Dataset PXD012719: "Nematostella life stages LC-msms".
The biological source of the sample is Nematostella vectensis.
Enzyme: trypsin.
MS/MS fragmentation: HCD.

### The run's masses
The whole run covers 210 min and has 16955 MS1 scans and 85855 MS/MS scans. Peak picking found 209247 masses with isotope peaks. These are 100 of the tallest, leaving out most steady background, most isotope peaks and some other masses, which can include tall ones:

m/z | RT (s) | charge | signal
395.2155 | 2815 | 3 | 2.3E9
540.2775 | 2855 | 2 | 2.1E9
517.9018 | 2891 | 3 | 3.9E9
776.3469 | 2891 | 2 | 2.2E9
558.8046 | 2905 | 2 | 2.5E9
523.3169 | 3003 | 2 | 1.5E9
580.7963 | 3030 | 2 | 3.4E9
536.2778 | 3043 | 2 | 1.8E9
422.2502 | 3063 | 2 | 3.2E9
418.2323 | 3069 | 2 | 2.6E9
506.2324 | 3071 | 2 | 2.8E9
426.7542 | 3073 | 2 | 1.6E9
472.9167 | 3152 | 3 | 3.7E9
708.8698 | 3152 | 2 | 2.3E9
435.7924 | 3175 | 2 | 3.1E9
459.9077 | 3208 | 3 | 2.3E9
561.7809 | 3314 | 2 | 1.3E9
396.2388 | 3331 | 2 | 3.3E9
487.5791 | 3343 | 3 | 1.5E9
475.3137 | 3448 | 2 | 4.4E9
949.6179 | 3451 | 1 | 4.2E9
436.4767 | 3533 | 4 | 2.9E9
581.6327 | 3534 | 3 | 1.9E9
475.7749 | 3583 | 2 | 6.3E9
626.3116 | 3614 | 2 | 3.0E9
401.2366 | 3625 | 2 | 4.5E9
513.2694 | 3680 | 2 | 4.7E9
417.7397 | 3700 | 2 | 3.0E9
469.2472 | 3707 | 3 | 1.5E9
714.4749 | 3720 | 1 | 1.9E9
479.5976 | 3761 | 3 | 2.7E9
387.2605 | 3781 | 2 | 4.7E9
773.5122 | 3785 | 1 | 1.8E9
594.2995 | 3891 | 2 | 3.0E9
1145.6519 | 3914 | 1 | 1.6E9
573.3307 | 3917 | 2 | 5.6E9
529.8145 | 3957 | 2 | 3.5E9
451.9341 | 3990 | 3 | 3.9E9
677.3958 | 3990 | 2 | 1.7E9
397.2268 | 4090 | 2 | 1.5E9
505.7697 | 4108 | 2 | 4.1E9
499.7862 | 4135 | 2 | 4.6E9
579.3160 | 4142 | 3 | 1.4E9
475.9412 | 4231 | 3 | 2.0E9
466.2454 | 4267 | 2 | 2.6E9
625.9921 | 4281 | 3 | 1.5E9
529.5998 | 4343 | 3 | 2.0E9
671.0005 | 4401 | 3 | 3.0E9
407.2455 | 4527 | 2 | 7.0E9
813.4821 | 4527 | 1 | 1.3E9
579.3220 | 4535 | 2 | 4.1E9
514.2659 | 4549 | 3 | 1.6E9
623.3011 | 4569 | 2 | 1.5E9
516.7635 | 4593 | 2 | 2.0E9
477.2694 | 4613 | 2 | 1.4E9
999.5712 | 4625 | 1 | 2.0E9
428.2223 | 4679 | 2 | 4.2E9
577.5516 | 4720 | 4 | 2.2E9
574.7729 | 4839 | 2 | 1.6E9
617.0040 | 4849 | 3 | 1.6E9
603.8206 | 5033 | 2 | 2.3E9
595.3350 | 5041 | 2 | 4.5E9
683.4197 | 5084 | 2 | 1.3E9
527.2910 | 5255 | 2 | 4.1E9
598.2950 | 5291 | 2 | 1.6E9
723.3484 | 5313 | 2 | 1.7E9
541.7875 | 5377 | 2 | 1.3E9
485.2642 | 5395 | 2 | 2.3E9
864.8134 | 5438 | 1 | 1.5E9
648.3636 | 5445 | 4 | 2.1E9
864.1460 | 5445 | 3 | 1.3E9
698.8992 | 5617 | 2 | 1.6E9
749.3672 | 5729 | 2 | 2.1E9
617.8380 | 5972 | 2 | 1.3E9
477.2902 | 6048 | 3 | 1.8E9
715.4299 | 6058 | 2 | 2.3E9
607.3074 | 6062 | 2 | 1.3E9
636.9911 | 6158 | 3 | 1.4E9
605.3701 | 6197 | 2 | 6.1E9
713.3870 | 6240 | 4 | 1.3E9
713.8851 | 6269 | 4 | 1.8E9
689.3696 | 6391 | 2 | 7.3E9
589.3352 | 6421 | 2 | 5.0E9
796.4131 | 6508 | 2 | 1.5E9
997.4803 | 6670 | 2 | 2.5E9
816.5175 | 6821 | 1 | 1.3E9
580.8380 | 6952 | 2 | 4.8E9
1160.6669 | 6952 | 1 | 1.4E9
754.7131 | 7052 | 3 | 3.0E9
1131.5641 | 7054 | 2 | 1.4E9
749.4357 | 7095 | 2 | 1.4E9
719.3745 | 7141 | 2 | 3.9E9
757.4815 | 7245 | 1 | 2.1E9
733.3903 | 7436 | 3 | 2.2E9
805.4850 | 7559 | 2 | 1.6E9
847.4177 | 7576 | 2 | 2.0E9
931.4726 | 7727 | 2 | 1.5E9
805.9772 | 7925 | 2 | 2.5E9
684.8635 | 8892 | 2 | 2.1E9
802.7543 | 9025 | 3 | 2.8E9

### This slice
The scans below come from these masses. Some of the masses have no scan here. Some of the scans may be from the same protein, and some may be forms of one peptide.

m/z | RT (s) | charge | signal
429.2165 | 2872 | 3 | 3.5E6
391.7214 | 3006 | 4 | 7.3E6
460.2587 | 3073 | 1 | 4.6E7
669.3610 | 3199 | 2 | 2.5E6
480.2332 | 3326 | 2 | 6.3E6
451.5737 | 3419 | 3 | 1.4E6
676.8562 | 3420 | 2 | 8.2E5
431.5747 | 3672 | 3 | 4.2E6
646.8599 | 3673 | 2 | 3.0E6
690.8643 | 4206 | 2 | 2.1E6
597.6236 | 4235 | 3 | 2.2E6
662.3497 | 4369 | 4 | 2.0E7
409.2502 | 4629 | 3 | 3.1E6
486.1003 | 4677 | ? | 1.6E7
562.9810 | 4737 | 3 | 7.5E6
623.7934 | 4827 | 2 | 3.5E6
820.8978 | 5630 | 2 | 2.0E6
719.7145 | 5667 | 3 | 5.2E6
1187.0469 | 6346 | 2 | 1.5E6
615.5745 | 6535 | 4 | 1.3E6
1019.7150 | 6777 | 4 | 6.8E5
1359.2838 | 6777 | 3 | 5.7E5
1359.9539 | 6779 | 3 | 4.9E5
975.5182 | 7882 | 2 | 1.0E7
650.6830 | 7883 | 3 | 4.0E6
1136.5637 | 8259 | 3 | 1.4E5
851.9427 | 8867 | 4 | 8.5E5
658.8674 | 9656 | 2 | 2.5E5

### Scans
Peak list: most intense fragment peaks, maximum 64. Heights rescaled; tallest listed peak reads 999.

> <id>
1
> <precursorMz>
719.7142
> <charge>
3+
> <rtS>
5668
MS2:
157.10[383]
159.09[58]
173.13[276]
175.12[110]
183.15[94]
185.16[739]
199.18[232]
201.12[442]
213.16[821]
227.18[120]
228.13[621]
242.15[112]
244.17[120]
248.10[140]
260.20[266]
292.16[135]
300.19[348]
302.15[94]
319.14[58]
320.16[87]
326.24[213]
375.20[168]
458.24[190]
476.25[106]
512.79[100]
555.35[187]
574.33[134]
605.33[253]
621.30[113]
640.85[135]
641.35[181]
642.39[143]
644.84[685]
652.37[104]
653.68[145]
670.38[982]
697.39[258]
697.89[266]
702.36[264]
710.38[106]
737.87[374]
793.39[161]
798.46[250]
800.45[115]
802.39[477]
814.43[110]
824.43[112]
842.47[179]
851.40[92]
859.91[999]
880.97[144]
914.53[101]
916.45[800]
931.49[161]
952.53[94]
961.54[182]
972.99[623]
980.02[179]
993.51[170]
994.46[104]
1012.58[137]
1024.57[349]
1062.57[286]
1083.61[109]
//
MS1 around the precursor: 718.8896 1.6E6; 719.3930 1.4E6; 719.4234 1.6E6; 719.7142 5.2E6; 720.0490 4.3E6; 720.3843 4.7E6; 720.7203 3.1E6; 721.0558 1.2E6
Best match: LVILDEADSMTPSAQAALRR
Confidence: 90%
Other contenders: none found
Annotation: 175.12 is y(1), 185.16 is a(2), 213.16 is b(2), 326.24 is b(3), 644.84 is y(12)++, 702.36 is y(13)++, 737.87 is y(14)++, 793.39 is y(15)-H2O++, 802.39 is y(15)++, 851.40 is y(16)-NH3++, 859.91 is y(16)++, 916.45 is y(17)++, 952.53 is y(9)-NH3, 972.99 is y(18)++

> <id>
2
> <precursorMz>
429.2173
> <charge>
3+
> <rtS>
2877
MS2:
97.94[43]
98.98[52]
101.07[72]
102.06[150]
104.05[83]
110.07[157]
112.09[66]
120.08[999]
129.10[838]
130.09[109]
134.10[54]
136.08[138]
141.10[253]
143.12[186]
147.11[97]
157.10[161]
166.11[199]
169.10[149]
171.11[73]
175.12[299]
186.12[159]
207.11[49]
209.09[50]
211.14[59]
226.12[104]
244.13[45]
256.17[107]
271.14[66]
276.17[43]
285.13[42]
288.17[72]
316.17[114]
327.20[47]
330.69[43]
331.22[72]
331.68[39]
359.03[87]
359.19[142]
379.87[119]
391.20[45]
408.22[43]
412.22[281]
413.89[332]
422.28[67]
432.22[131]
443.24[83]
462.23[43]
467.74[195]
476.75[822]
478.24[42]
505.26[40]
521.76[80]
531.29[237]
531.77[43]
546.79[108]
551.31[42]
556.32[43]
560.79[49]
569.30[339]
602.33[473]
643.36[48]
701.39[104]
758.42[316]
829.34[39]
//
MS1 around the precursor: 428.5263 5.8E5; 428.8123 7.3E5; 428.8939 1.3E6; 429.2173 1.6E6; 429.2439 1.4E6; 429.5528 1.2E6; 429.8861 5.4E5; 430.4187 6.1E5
Best match: DKFSEQEFKK
Confidence: 99%
Other contenders: none found
Annotation: 101.07 is immonium Q, 102.06 is immonium E, 120.08 is immonium F, 129.10 is y(1)-H2O, 130.09 is y(1)-NH3, 147.11 is y(1), 226.12 is b(2)-H2O, 244.13 is b(2), 331.68 is y(5)-NH3++, 391.20 is b(3), 422.28 is y(3), 521.76 is y(8)++, 551.31 is y(4)
Likely also present: VGVAVQER (2+, m/z 429.25): 157.10 is b(2), 175.12 is y(1), 256.17 is b(3), 327.20 is b(4), 432.22 is y(3), 531.29 is y(4), 602.33 is y(5), 701.39 is y(6), 758.42 is y(7)

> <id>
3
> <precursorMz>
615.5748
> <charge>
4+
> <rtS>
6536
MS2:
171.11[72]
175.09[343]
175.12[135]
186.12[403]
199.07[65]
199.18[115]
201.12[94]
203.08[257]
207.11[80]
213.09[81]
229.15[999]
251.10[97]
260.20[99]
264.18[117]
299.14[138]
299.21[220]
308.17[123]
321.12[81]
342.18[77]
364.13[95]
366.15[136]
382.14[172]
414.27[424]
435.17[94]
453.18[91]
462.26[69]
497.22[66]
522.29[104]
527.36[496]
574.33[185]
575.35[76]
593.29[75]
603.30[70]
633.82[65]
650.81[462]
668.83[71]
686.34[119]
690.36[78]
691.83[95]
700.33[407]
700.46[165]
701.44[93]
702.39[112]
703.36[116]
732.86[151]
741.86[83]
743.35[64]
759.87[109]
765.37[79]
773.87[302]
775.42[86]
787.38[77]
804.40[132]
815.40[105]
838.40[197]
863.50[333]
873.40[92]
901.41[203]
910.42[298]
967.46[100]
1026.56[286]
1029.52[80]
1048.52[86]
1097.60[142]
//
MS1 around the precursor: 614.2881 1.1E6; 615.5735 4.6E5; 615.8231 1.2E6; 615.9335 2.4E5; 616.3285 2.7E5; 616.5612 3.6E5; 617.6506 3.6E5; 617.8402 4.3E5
Best match: KGGIGNYNPFHDVFESGIIGKPI
Confidence: 98%
Other contenders: none found
Annotation: 171.11 is GI internal, 186.12 is b(2), 229.15 is y(2), 264.18 is y(5)++, 299.21 is IGK internal, 342.18 is GIGN internal, 414.27 is y(4), 497.22 is PFHD internal, 522.29 is y(10)-NH3++, 527.36 is y(5), 593.29 is b(11)++, 650.81 is b(12)++, 690.36 is b(7), 691.83 is b(13)-NH3++, 743.35 is PFHDVF internal, 765.37 is b(14)-NH3++, 773.87 is b(14)++, 787.38 is b(8)-NH3, 804.40 is b(8), 838.40 is b(15)++, 873.40 is b(16)-NH3++, 901.41 is b(17)-H2O++, 910.42 is b(17)++, 1048.52 is b(10)

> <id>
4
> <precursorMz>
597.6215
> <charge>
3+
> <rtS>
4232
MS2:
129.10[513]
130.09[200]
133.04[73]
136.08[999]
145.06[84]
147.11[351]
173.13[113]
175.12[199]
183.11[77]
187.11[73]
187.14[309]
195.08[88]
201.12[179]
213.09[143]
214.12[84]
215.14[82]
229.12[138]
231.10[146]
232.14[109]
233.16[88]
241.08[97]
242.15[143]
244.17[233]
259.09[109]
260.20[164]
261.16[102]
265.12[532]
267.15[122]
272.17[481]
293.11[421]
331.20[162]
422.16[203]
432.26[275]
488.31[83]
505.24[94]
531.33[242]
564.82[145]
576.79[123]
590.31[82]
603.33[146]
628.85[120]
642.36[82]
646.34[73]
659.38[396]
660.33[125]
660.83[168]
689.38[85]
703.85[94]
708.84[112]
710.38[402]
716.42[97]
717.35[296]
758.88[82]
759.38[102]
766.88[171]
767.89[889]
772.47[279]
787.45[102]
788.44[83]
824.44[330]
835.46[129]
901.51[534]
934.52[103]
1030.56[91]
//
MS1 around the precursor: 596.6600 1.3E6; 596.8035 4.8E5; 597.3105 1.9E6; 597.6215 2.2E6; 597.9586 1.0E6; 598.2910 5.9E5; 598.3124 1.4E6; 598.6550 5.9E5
Best match: EEVNC(cam)EDKAIDEVIK
Confidence: 99%
Other contenders: none found
Annotation: 129.10 is y(1)-H2O, 130.09 is y(1)-NH3, 133.04 is immonium C(cam), 147.11 is y(1), 231.10 is a(2), 241.08 is b(2)-H2O, 259.09 is b(2), 260.20 is y(2), 488.31 is y(4), 603.33 is y(5), 660.33 is y(11)++, 660.83 is y(11)++ 13C, 708.84 is y(12)-NH3++, 716.42 is y(6), 717.35 is y(12)++, 766.88 is y(13)++, 787.45 is y(7), 1030.56 is y(9)

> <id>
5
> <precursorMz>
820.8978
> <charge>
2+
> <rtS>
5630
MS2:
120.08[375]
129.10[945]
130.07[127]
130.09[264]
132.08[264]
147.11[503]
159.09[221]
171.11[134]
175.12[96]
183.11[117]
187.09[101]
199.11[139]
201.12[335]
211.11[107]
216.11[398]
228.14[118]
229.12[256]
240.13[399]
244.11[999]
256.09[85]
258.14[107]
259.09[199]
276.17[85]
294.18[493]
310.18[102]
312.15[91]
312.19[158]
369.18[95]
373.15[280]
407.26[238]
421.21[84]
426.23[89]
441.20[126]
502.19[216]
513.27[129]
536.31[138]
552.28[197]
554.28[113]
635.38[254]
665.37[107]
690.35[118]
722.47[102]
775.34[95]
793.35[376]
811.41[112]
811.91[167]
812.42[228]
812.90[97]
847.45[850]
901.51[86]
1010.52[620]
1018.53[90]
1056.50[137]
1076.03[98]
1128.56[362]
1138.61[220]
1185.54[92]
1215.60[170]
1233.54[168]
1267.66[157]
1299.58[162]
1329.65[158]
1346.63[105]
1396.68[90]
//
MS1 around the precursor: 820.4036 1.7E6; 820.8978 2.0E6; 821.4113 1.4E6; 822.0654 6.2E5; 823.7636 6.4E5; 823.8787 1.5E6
Best match: EVLNEDEFLNQYK
Confidence: 99%
Other contenders: none found
Annotation: 120.08 is immonium F, 129.10 is y(1)-H2O, 130.09 is y(1)-NH3, 147.11 is y(1), 201.12 is a(2), 211.11 is b(2)-H2O, 229.12 is b(2), 310.18 is y(2), 421.21 is y(3)-NH3, 552.28 is y(4), 665.37 is y(5), 1056.50 is y(8), 1185.54 is y(9), 1299.58 is y(10)
Likely also present: GWEEKYPDVELFK (2+, m/z 820.40): 244.11 is b(2), 294.18 is y(2), 373.15 is b(3), 407.26 is y(3), 502.19 is b(4), 536.31 is y(4), 635.38 is y(5), 793.35 is b(6), 847.45 is y(7), 1010.52 is y(8), 1138.61 is y(9), 1233.54 is b(10), 1267.66 is y(10), 1346.63 is b(11)

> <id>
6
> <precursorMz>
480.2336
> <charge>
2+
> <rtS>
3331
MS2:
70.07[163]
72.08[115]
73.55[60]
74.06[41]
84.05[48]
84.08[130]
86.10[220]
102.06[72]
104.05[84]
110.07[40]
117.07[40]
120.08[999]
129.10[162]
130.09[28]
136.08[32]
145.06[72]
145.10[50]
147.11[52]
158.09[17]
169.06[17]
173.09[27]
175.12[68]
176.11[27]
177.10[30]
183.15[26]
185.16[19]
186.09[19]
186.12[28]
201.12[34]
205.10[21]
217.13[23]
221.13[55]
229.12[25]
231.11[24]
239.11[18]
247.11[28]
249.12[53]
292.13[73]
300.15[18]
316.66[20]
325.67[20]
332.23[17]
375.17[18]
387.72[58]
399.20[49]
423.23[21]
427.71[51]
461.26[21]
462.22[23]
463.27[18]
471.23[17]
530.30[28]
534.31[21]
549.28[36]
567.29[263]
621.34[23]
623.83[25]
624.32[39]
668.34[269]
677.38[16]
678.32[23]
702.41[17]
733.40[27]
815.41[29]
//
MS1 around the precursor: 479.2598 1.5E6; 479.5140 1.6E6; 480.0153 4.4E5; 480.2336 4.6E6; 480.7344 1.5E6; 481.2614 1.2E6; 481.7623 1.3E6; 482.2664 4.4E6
Best match: SGFTSGTFR
Confidence: 99%
Other contenders: none found
Annotation: 74.06 is immonium T, 117.07 is a(2), 120.08 is immonium F, 145.06 is b(2), 158.09 is y(1)-NH3, 175.12 is y(1), 177.10 is GF-CO internal, 205.10 is GF internal, 221.13 is FT-CO internal, 231.11 is FT-H2O internal, 249.12 is FT internal, 292.13 is b(3), 325.67 is y(6)-H2O++, 375.17 is b(4)-H2O, 399.20 is y(7)-H2O++, 423.23 is y(3), 427.71 is y(8)-H2O++, 471.23 is parent-H2O++, 549.28 is y(5)-H2O, 567.29 is y(5), 668.34 is y(6)

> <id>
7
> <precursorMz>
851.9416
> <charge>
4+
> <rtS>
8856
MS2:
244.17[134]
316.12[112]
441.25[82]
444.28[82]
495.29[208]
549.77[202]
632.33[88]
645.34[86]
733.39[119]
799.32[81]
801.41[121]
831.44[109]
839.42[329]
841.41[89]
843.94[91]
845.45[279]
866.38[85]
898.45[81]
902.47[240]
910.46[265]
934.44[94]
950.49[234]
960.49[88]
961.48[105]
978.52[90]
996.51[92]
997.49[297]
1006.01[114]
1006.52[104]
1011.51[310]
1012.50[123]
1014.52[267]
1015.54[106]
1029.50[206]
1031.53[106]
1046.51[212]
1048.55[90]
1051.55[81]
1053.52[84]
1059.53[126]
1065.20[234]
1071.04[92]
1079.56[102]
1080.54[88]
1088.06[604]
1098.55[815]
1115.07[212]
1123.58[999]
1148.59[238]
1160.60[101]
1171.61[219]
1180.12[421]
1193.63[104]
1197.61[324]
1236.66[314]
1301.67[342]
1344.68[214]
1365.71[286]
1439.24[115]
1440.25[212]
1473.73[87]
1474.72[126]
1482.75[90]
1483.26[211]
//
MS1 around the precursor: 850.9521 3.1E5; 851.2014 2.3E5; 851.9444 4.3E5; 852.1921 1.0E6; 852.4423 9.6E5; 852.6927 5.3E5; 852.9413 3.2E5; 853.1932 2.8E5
Best match: LVNNSFEELIAFQNALKEFVSTANTEYGKK
Confidence: 99%
Other contenders: none found
Annotation: 316.12 is NNS internal, 441.25 is b(4), 495.29 is y(4), 549.77 is y(10)++, 801.41 is y(14)++, 839.42 is y(7), 910.46 is y(8), 950.49 is y(17)++, 1006.01 is y(18)-NH3++, 1011.51 is y(9), 1014.52 is y(18)++, 1029.50 is b(9)-NH3, 1046.51 is b(9), 1079.56 is y(19)-NH3++, 1080.54 is y(10)-H2O, 1088.06 is y(19)++, 1098.55 is y(10), 1115.07 is y(20)-NH3++, 1123.58 is y(20)++, 1171.61 is y(21)-NH3++, 1180.12 is y(21)++, 1197.61 is y(11), 1236.66 is y(22)++, 1344.68 is y(12), 1365.71 is y(24)++, 1439.24 is y(25)++, 1473.73 is y(13), 1482.75 is y(26)++, 1483.26 is y(26)++ 13C

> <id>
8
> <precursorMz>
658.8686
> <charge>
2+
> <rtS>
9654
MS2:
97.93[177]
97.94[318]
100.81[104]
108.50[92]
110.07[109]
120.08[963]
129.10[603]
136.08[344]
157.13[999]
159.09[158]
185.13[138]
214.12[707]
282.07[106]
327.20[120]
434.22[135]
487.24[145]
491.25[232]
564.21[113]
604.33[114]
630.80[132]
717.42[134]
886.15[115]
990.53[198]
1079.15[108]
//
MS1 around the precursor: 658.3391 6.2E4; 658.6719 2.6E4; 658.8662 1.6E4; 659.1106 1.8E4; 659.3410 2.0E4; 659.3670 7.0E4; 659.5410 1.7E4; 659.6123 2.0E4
Best match: (carb)-AVLC(cam)LLLGGTEK
Confidence: 90%
Other contenders: none found
Annotation: 129.10 is y(1)-H2O, 214.12 is b(2), 327.20 is b(3), 434.22 is y(4), 487.24 is b(4), 491.25 is y(5), 604.33 is y(6), 717.42 is y(7), 990.53 is y(9)

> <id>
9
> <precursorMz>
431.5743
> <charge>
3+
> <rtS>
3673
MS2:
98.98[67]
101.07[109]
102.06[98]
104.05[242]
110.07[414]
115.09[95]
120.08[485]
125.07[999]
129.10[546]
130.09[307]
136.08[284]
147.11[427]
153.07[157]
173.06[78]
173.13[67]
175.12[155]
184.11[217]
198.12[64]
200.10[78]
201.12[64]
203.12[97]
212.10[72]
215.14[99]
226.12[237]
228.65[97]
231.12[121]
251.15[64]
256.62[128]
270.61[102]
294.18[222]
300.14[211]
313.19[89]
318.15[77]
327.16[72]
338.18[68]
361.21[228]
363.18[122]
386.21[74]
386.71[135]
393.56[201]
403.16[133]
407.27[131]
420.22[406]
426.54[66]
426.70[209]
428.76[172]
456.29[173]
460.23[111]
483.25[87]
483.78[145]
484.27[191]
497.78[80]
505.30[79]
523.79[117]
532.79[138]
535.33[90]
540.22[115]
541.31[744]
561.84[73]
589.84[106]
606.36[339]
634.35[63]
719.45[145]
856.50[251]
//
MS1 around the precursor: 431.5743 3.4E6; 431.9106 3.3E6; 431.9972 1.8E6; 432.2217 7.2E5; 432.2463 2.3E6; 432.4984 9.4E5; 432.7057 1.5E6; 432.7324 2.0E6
Best match: NPPQHIAQLFK
Confidence: 99%
Other contenders: none found
Annotation: 101.07 is immonium Q, 110.07 is immonium H, 120.08 is immonium F, 129.10 is y(1)-H2O, 130.09 is y(1)-NH3, 147.11 is y(1), 184.11 is a(2), 212.10 is b(2), 294.18 is y(2), 313.19 is IAQ internal, 361.21 is y(9)+++, 363.18 is PQH internal, 393.56 is y(10)+++, 407.27 is y(3), 428.76 is y(7)++, 460.23 is PPQH internal, 484.27 is y(8)-NH3++, 535.33 is y(4), 541.31 is y(9)++, 589.84 is y(10)++, 606.36 is y(5), 719.45 is y(6), 856.50 is y(7)

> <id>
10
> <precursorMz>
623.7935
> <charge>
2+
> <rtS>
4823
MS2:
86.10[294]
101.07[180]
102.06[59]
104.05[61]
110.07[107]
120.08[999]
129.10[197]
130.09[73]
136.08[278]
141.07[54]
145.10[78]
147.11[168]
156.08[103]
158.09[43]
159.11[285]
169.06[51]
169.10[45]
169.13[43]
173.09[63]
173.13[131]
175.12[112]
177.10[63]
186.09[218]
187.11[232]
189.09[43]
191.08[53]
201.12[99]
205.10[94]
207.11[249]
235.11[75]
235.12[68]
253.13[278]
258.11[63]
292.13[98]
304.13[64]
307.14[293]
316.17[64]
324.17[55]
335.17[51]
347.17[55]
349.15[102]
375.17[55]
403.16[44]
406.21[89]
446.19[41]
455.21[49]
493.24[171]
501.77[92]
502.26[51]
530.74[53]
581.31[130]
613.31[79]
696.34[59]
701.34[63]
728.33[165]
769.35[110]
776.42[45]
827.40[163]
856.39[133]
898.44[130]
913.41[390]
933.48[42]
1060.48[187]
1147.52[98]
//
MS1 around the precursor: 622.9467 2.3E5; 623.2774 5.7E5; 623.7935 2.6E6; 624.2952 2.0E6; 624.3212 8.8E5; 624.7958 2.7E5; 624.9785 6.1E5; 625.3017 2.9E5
Best match: VSFGSFESVC(cam)K
Confidence: 99%
Other contenders: none found
Annotation: 102.06 is immonium E, 120.08 is immonium F, 129.10 is y(1)-H2O, 130.09 is y(1)-NH3, 147.11 is y(1), 159.11 is a(2), 169.10 is b(2)-H2O, 177.10 is FG-CO internal, 187.11 is b(2), 205.10 is FG internal, 207.11 is SF-CO internal, 235.11 is SF internal, 292.13 is SFG internal, 307.14 is y(2), 316.17 is b(3)-H2O, 406.21 is y(3), 493.24 is y(4), 530.74 is y(9)++, 769.35 is y(6), 856.39 is y(7), 913.41 is y(8), 1060.48 is y(9), 1147.52 is y(10)

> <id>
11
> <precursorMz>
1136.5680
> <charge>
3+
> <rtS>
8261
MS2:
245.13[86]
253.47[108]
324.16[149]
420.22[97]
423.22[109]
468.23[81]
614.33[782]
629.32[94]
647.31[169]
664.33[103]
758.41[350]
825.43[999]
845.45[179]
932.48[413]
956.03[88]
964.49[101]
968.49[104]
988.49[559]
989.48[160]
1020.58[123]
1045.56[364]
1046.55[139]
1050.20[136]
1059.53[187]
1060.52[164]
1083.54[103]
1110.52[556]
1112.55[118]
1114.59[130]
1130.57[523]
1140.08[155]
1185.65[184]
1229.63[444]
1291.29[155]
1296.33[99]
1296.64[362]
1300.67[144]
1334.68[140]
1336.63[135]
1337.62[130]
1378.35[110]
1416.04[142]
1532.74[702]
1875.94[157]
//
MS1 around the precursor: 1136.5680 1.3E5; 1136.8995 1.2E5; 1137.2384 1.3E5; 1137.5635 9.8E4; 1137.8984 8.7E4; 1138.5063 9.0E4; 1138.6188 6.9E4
Best match: ASEDRGYAFLPEPVPMSFLAVAAYPNPPC(cam)IK
Confidence: 90%
Other contenders: none found
Annotation: 324.16 is PEP internal, 420.22 is y(3), 423.22 is PEPV internal, 614.33 is y(5), 825.43 is y(7), 988.49 is y(8), 1059.53 is y(9), 1110.52 is b(10), 1130.57 is y(10), 1229.63 is y(11), 1300.67 is y(12), 1336.63 is b(12), 1532.74 is b(14), 1875.94 is y(17)

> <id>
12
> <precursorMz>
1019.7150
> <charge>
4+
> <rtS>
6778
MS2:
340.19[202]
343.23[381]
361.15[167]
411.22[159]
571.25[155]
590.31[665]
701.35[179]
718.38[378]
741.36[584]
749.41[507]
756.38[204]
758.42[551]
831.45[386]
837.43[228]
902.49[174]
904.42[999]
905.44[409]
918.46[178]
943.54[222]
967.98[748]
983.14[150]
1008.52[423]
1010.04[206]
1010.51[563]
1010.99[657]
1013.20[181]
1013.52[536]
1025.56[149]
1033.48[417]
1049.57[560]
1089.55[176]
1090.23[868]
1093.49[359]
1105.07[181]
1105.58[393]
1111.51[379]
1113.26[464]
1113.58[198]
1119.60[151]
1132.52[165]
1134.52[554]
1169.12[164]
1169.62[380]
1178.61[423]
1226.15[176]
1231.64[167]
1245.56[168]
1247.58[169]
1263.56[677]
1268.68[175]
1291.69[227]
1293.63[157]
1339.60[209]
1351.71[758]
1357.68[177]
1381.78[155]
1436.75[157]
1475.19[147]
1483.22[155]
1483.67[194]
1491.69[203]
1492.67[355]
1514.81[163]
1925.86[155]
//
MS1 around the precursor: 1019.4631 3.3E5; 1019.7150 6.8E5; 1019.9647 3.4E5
Best match: YTDMTSLEAVPTSSVYPTKDEDGNPLETEYGLC(cam)TYK at M+1
Confidence: 85%
Other contenders: none found
Annotation: 340.19 is PLE internal, 411.22 is y(3), 571.25 is y(4), 741.36 is y(6), 904.42 is y(7), 1033.48 is y(8), 1093.49 is b(10)-H2O, 1111.51 is b(10), 1134.52 is y(9), 1245.56 is y(10)-H2O, 1263.56 is y(10), 1483.67 is b(14), 1925.86 is b(18)-H2O

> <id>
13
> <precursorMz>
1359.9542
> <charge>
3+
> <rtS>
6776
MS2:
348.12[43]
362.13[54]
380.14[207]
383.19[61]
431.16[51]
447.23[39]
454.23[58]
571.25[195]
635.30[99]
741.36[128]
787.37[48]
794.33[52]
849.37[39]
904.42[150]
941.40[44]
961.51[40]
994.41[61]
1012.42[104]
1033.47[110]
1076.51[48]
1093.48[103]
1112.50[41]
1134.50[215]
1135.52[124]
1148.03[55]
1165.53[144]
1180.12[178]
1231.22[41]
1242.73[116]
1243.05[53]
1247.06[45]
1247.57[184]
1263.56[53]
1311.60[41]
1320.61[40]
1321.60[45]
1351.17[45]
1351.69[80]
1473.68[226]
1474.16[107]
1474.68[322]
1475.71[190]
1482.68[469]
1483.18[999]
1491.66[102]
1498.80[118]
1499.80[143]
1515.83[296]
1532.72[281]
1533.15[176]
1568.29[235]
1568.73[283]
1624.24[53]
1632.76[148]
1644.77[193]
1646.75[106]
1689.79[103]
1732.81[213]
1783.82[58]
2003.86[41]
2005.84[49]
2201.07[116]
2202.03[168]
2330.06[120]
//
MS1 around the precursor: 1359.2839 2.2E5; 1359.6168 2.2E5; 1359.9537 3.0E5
Best match: YTDMTSLEAVPTSSVYPTKDEDGNPLETEYGLC(cam)TYK at M+3
Confidence: 90%
Other contenders: none found
Annotation: 348.12 is TDM internal, 362.13 is b(3)-H2O, 380.14 is b(3), 454.23 is NPLE internal, 571.25 is y(4), 635.30 is PTSSVY internal, 741.36 is y(6), 794.33 is b(7)-H2O, 904.42 is y(7), 941.40 is b(8), 994.41 is b(9)-H2O, 1012.42 is b(9), 1033.47 is y(8), 1093.48 is b(10)-H2O, 1134.50 is y(9), 1165.53 is y(20)++, 1247.06 is y(21)++, 1247.57 is y(21)++ 13C, 1263.56 is y(10), 1473.68 is y(12), 1474.16 is y(26)-NH3++, 1474.68 is y(12) 13C, 1482.68 is y(26)++, 1483.18 is y(26)++ 13C, 1644.77 is y(14), 2003.86 is y(17), 2330.06 is y(20)

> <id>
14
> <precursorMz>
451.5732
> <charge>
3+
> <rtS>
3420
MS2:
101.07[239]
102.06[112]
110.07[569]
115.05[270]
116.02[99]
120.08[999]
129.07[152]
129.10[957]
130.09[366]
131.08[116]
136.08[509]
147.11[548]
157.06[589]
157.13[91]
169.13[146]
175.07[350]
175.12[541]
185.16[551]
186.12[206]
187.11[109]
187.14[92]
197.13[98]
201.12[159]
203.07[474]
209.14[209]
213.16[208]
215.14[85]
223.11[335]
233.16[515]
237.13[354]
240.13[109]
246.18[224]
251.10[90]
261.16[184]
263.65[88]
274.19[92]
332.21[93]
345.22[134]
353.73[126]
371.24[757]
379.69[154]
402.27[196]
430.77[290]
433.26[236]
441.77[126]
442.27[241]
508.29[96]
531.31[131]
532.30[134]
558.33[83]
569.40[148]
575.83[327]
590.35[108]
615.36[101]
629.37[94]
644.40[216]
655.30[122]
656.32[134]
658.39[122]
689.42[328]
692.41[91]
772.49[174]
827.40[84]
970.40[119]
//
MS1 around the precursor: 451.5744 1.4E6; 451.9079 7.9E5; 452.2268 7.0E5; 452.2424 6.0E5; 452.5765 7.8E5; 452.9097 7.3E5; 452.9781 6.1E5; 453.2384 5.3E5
Best match: SDSYQKLEGVVK
Confidence: 99%
Other contenders: none found
Annotation: 101.07 is immonium Q, 102.06 is immonium E, 129.10 is y(1)-H2O, 130.09 is y(1)-NH3, 136.08 is immonium Y, 147.11 is y(1), 175.07 is a(2), 203.07 is b(2), 246.18 is y(2), 402.27 is y(4), 441.77 is y(8)-H2O++, 442.27 is y(8)-NH3++, 531.31 is y(5), 575.83 is y(10)++, 644.40 is y(6), 772.49 is y(7)

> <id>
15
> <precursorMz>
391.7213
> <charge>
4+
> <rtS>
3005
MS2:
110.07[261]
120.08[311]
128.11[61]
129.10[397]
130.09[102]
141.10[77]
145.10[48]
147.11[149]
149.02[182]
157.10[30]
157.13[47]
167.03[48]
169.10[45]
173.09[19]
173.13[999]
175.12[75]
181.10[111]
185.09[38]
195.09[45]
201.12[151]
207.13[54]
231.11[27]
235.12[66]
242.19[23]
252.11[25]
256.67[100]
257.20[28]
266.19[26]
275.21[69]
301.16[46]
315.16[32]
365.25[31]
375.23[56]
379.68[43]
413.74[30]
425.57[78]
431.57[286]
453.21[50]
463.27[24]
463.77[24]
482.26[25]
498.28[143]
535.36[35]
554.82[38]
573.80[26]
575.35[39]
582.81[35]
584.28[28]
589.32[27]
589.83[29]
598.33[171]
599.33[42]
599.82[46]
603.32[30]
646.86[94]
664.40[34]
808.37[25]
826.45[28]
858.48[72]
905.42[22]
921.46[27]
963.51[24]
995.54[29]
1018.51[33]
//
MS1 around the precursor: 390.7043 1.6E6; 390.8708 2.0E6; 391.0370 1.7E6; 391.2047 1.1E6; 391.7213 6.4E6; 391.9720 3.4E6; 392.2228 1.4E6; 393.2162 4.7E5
Best match: SLAPSIHGHEFIKK
Confidence: 99%
Other contenders: none found
Annotation: 110.07 is immonium H, 120.08 is immonium F, 129.10 is y(1)-H2O, 130.09 is y(1)-NH3, 141.10 is AP-CO internal, 147.11 is y(1), 157.10 is PS-CO internal, 169.10 is AP internal, 173.13 is a(2), 185.09 is PS internal, 195.09 is HG internal, 201.12 is b(2), 242.19 is IK internal, 257.20 is y(2)-H2O, 275.21 is y(2), 431.57 is y(11)+++, 498.28 is y(8)++, 535.36 is y(4), 554.82 is y(9)++, 589.32 is y(10)-H2O++, 589.83 is y(10)-NH3++, 598.33 is y(10)++, 646.86 is y(11)++, 664.40 is y(5), 858.48 is y(7), 995.54 is y(8)

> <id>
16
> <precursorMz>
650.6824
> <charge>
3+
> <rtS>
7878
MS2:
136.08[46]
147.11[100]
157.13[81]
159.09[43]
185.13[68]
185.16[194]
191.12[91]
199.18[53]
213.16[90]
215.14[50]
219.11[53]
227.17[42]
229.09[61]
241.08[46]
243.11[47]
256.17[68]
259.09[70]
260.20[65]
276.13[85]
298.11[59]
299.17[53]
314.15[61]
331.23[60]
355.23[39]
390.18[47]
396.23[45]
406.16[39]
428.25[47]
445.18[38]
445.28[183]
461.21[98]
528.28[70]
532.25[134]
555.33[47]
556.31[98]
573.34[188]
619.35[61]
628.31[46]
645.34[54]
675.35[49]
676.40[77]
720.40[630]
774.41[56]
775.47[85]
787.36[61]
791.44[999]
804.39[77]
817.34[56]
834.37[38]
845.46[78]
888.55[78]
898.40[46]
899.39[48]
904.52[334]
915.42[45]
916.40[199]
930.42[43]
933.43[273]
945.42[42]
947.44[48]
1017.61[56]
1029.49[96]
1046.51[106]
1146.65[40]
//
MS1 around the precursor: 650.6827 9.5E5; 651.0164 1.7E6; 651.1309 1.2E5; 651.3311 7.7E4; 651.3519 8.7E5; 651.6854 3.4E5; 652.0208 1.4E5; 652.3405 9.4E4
Best match: LVNNSFEELIAFQNALK
Confidence: 99%
Other contenders: none found
Annotation: 147.11 is y(1), 157.13 is IA-CO internal, 185.13 is IA internal, 185.16 is a(2), 191.12 is AF-CO internal, 199.18 is LI-CO internal, 213.16 is b(2), 219.11 is AF internal, 227.17 is LI internal, 229.09 is NN internal, 241.08 is EE-H2O internal, 243.11 is QN internal, 259.09 is EE internal, 260.20 is y(2), 276.13 is FQ internal, 299.17 is NAL internal, 314.15 is QNA internal, 331.23 is y(3), 390.18 is FQN internal, 396.23 is y(7)++, 406.16 is FEE internal, 428.25 is y(4)-NH3, 445.28 is y(4), 461.21 is AFQN internal, 528.28 is b(5), 556.31 is y(5)-NH3, 573.34 is y(5), 675.35 is b(6), 720.40 is y(6), 774.41 is y(7)-NH3, 787.36 is b(7)-NH3, 791.44 is y(7), 804.39 is b(7), 904.52 is y(8), 915.42 is b(8)-H2O, 916.40 is b(8)-NH3, 933.43 is b(8), 1017.61 is y(9), 1029.49 is b(9)-NH3, 1046.51 is b(9), 1146.65 is y(10)

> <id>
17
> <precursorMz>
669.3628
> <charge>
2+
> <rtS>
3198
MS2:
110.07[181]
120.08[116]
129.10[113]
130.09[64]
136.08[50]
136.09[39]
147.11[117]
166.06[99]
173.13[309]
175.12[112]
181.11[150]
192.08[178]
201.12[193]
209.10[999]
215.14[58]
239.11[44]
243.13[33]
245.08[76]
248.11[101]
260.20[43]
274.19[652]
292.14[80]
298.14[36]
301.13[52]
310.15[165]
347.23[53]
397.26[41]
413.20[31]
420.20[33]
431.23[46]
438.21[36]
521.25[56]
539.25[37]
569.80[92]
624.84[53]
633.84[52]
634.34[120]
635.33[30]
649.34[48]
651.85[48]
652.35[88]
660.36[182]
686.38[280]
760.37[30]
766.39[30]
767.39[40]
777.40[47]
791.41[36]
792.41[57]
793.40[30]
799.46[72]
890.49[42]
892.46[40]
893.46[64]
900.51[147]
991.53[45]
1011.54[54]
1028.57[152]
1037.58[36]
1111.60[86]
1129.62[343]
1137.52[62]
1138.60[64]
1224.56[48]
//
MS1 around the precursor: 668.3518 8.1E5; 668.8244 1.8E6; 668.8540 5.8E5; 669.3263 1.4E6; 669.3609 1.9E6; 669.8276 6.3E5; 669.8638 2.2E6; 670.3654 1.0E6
Best match: AHTQTLPLSDVR
Confidence: 99%
Other contenders: none found
Annotation: 110.07 is immonium H, 173.13 is LS-CO internal, 175.12 is y(1), 181.11 is a(2), 201.12 is LS internal, 209.10 is b(2), 215.14 is TL internal, 239.11 is HT internal, 274.19 is y(2), 292.14 is b(3)-H2O, 310.15 is b(3), 413.20 is PLSD internal, 420.20 is b(4)-H2O, 438.21 is b(4), 521.25 is b(5)-H2O, 539.25 is b(5), 624.84 is y(11)-H2O++, 633.84 is y(11)++, 652.35 is b(6), 660.36 is parent-H2O++, 686.38 is y(6), 799.46 is y(7), 900.51 is y(8), 1011.54 is y(9)-NH3, 1028.57 is y(9), 1111.60 is y(10)-H2O, 1129.62 is y(10)

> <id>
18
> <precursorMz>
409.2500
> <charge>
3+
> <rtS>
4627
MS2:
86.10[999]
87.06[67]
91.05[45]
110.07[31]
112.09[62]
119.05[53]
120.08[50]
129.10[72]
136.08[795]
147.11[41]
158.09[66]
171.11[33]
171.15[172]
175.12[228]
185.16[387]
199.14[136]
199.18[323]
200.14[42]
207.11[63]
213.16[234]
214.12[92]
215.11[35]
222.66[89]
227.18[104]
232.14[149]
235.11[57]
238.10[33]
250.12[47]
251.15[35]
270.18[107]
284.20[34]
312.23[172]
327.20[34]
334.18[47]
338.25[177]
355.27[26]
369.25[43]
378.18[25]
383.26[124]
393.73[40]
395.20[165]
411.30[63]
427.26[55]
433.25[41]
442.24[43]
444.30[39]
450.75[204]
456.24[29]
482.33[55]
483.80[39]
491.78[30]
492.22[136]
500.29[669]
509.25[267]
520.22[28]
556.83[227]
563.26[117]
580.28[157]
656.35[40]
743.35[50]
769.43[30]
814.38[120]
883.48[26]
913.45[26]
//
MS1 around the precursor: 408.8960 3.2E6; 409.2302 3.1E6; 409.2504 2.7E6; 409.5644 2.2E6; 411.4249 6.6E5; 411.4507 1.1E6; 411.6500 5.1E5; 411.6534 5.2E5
Best match: LLVNINDLRR
Confidence: 99%
Other contenders: none found
Annotation: 86.10 is immonium L/I, 87.06 is immonium N, 112.09 is immonium R-NH3, 158.09 is y(1)-NH3, 175.12 is y(1), 199.18 is a(2), 222.66 is y(3)++, 227.18 is b(2), 327.20 is LVN internal, 393.73 is y(6)++, 442.24 is y(7)-NH3++, 444.30 is y(3), 450.75 is y(7)++, 491.78 is y(8)-NH3++, 500.29 is y(8)++, 556.83 is y(9)++, 656.35 is y(5)-NH3, 769.43 is y(6)-NH3, 883.48 is y(7)-NH3

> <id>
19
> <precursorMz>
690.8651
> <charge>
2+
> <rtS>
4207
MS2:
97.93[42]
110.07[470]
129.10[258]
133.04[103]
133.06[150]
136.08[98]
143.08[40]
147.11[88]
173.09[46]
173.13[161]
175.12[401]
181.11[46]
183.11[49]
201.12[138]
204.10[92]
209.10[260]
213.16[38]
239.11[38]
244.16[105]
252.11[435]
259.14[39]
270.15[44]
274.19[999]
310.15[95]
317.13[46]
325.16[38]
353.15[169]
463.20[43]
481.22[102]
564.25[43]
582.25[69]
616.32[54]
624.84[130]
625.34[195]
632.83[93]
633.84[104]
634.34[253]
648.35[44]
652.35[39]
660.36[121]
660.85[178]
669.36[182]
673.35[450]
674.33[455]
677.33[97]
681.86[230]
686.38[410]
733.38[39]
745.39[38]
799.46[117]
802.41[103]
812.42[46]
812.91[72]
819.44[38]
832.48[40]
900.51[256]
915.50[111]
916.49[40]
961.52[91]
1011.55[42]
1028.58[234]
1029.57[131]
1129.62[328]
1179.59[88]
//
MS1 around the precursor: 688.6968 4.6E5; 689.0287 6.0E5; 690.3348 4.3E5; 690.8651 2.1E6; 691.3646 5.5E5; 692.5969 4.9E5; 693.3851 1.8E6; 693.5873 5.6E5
Against scan 17, this peptide measures about 43.00 Da heavier. Shared peaks include that scan's y(1), y(2), y(6), y(7), y(8), y(9), y(10) and y(11)++. Shifted by that mass: that scan's b(2) to 252.11, b(3) to 353.15, b(4) to 481.22, b(5) to 582.25.
Best match: (carb)-AHTQTLPLSDVR
Confidence: 85%
Other contenders: none found
Annotation: 110.07 is immonium H, 173.13 is LS-CO internal, 175.12 is y(1), 183.11 is LS-H2O internal, 201.12 is LS internal, 239.11 is HT internal, 252.11 is b(2), 274.19 is y(2), 325.16 is a(3), 353.15 is b(3), 463.20 is b(4)-H2O, 481.22 is b(4), 564.25 is b(5)-H2O, 582.25 is b(5), 624.84 is y(11)-H2O++, 625.34 is y(11)-NH3++, 633.84 is y(11)++, 669.36 is y(6)-NH3, 677.33 is b(6)-H2O, 681.86 is parent-H2O++, 686.38 is y(6), 799.46 is y(7), 900.51 is y(8), 1011.55 is y(9)-NH3, 1028.58 is y(9), 1129.62 is y(10)

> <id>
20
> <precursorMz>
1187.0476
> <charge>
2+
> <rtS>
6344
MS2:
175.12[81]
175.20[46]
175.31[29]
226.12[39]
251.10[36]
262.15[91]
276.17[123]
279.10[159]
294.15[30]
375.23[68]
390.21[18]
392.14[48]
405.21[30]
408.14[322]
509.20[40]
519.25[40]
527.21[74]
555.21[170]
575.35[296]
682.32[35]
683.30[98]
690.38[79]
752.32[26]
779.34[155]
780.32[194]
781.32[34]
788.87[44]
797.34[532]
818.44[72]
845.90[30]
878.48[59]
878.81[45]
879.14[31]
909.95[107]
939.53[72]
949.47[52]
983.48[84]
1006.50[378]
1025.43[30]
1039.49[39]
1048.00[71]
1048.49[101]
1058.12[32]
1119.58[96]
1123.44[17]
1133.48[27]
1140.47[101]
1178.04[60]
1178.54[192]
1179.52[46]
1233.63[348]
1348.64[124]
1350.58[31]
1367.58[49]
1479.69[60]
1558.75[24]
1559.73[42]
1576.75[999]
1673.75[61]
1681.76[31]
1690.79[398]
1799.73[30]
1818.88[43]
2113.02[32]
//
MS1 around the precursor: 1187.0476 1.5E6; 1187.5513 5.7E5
Best match: YDEFKNPMDNIGMQDSLLSR
Confidence: 99%
Other contenders: none found
Annotation: 175.12 is y(1), 251.10 is a(2), 262.15 is y(2), 276.17 is FK internal, 279.10 is b(2), 375.23 is y(3), 390.21 is FKN internal, 392.14 is DEF internal, 405.21 is EFK internal, 408.14 is b(3), 519.25 is EFKN internal, 527.21 is a(4), 555.21 is b(4), 575.35 is y(5), 683.30 is b(5), 690.38 is y(6), 779.34 is b(6)-H2O, 780.32 is b(6)-NH3, 788.87 is y(14)++, 797.34 is b(6), 818.44 is y(7), 845.90 is y(15)++, 909.95 is y(16)++, 949.47 is y(8), 983.48 is y(17)++, 1006.50 is y(9), 1039.49 is y(18)-NH3++, 1048.00 is y(18)++, 1048.49 is y(18)++ 13C, 1119.58 is y(10), 1123.44 is b(9)-NH3, 1140.47 is b(9), 1178.04 is parent-H2O++, 1178.54 is parent-NH3++, 1233.63 is y(11), 1348.64 is y(12), 1367.58 is b(11), 1479.69 is y(13), 1559.73 is y(14)-NH3, 1576.75 is y(14), 1673.75 is y(15)-NH3, 1690.79 is y(15), 1818.88 is y(16)

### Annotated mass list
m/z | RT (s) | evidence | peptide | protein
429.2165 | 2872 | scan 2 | DKFSEQEFKK | DNA replication licensing factor MCM3 (A7SPE9)
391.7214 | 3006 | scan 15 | SLAPSIHGHEFIKK | DNA replication licensing factor MCM3 (A7SPE9)
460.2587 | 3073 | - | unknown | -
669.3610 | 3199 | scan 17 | AHTQTLPLSDVR | DNA replication licensing factor MCM3 (A7SPE9)
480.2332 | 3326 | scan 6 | SGFTSGTFR | DNA replication licensing factor MCM3 (A7SPE9)
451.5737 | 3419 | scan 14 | SDSYQKLEGVVK | Replication factor C subunit 4 (A7S5R5)
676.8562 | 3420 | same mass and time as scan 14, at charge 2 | SDSYQKLEGVVK | Replication factor C subunit 4 (A7S5R5)
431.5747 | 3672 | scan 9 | NPPQHIAQLFK | Microbial-type PARG catalytic domain-containing protein (A7SB20)
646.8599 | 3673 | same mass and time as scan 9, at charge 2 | NPPQHIAQLFK | Microbial-type PARG catalytic domain-containing protein (A7SB20)
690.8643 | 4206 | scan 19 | (carb)-AHTQTLPLSDVR | DNA replication licensing factor MCM3 (A7SPE9)
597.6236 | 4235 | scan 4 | EEVNC(cam)EDKAIDEVIK | Replication factor C subunit 4 (A7S5R5)
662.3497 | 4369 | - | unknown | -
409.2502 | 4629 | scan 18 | LLVNINDLRR | DNA replication licensing factor MCM3 (A7SPE9)
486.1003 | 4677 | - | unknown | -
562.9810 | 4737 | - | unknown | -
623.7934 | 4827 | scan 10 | VSFGSFESVC(cam)K | Microbial-type PARG catalytic domain-containing protein (A7SB20)
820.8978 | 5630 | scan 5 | EVLNEDEFLNQYK | Microbial-type PARG catalytic domain-containing protein (A7SB20)
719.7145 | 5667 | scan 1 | LVILDEADSMTPSAQAALRR | Replication factor C subunit 4 (A7S5R5)
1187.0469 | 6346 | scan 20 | YDEFKNPMDNIGMQDSLLSR | DNA replication licensing factor MCM3 (A7SPE9)
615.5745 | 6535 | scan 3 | KGGIGNYNPFHDVFESGIIGKPI | a variant or close relative of Microbial-type PARG catalytic domain-containing protein (A7SB20)
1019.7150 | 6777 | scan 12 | YTDMTSLEAVPTSSVYPTKDEDGNPLETEYGLC(cam)TYK at M+1 | DNA replication licensing factor MCM3 (A7SPE9)
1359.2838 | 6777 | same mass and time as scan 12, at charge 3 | YTDMTSLEAVPTSSVYPTKDEDGNPLETEYGLC(cam)TYK at M+1 | DNA replication licensing factor MCM3 (A7SPE9)
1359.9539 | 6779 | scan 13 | YTDMTSLEAVPTSSVYPTKDEDGNPLETEYGLC(cam)TYK at M+3 | DNA replication licensing factor MCM3 (A7SPE9)
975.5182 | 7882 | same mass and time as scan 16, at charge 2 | LVNNSFEELIAFQNALK | DNA replication licensing factor MCM3 (A7SPE9)
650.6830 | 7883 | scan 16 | LVNNSFEELIAFQNALK | DNA replication licensing factor MCM3 (A7SPE9)
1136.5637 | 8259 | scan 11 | ASEDRGYAFLPEPVPMSFLAVAAYPNPPC(cam)IK | Microbial-type PARG catalytic domain-containing protein (A7SB20)
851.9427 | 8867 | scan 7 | LVNNSFEELIAFQNALKEFVSTANTEYGKK | DNA replication licensing factor MCM3 (A7SPE9)
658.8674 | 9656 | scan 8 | (carb)-AVLC(cam)LLLGGTEK | DNA replication licensing factor MCM3 (A7SPE9)

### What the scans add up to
- Scans 1, 4 and 14: 3 peptides of Replication factor C subunit 4 (NEMVEDRAFT_v1g166761, A7S5R5). These scans cover residues 139-158, 211-225 and 276-287 of its 357 residues.
- Scans 2, 6, 7, 8, 12, 13, 15, 16, 17, 18, 19 and 20: 10 peptides of DNA replication licensing factor MCM3 (NEMVEDRAFT_v1g215383, A7SPE9). These scans cover residues 44-53, 62-91, 156-191, 246-254, 298-323, 455-474, 734-745 and 755-764 of its 785 residues.
- Scans 3, 5, 9, 10 and 11: 5 peptides of Microbial-type PARG catalytic domain-containing protein (NEMVEDRAFT_v1g209524, A7SB20) or of its close relatives.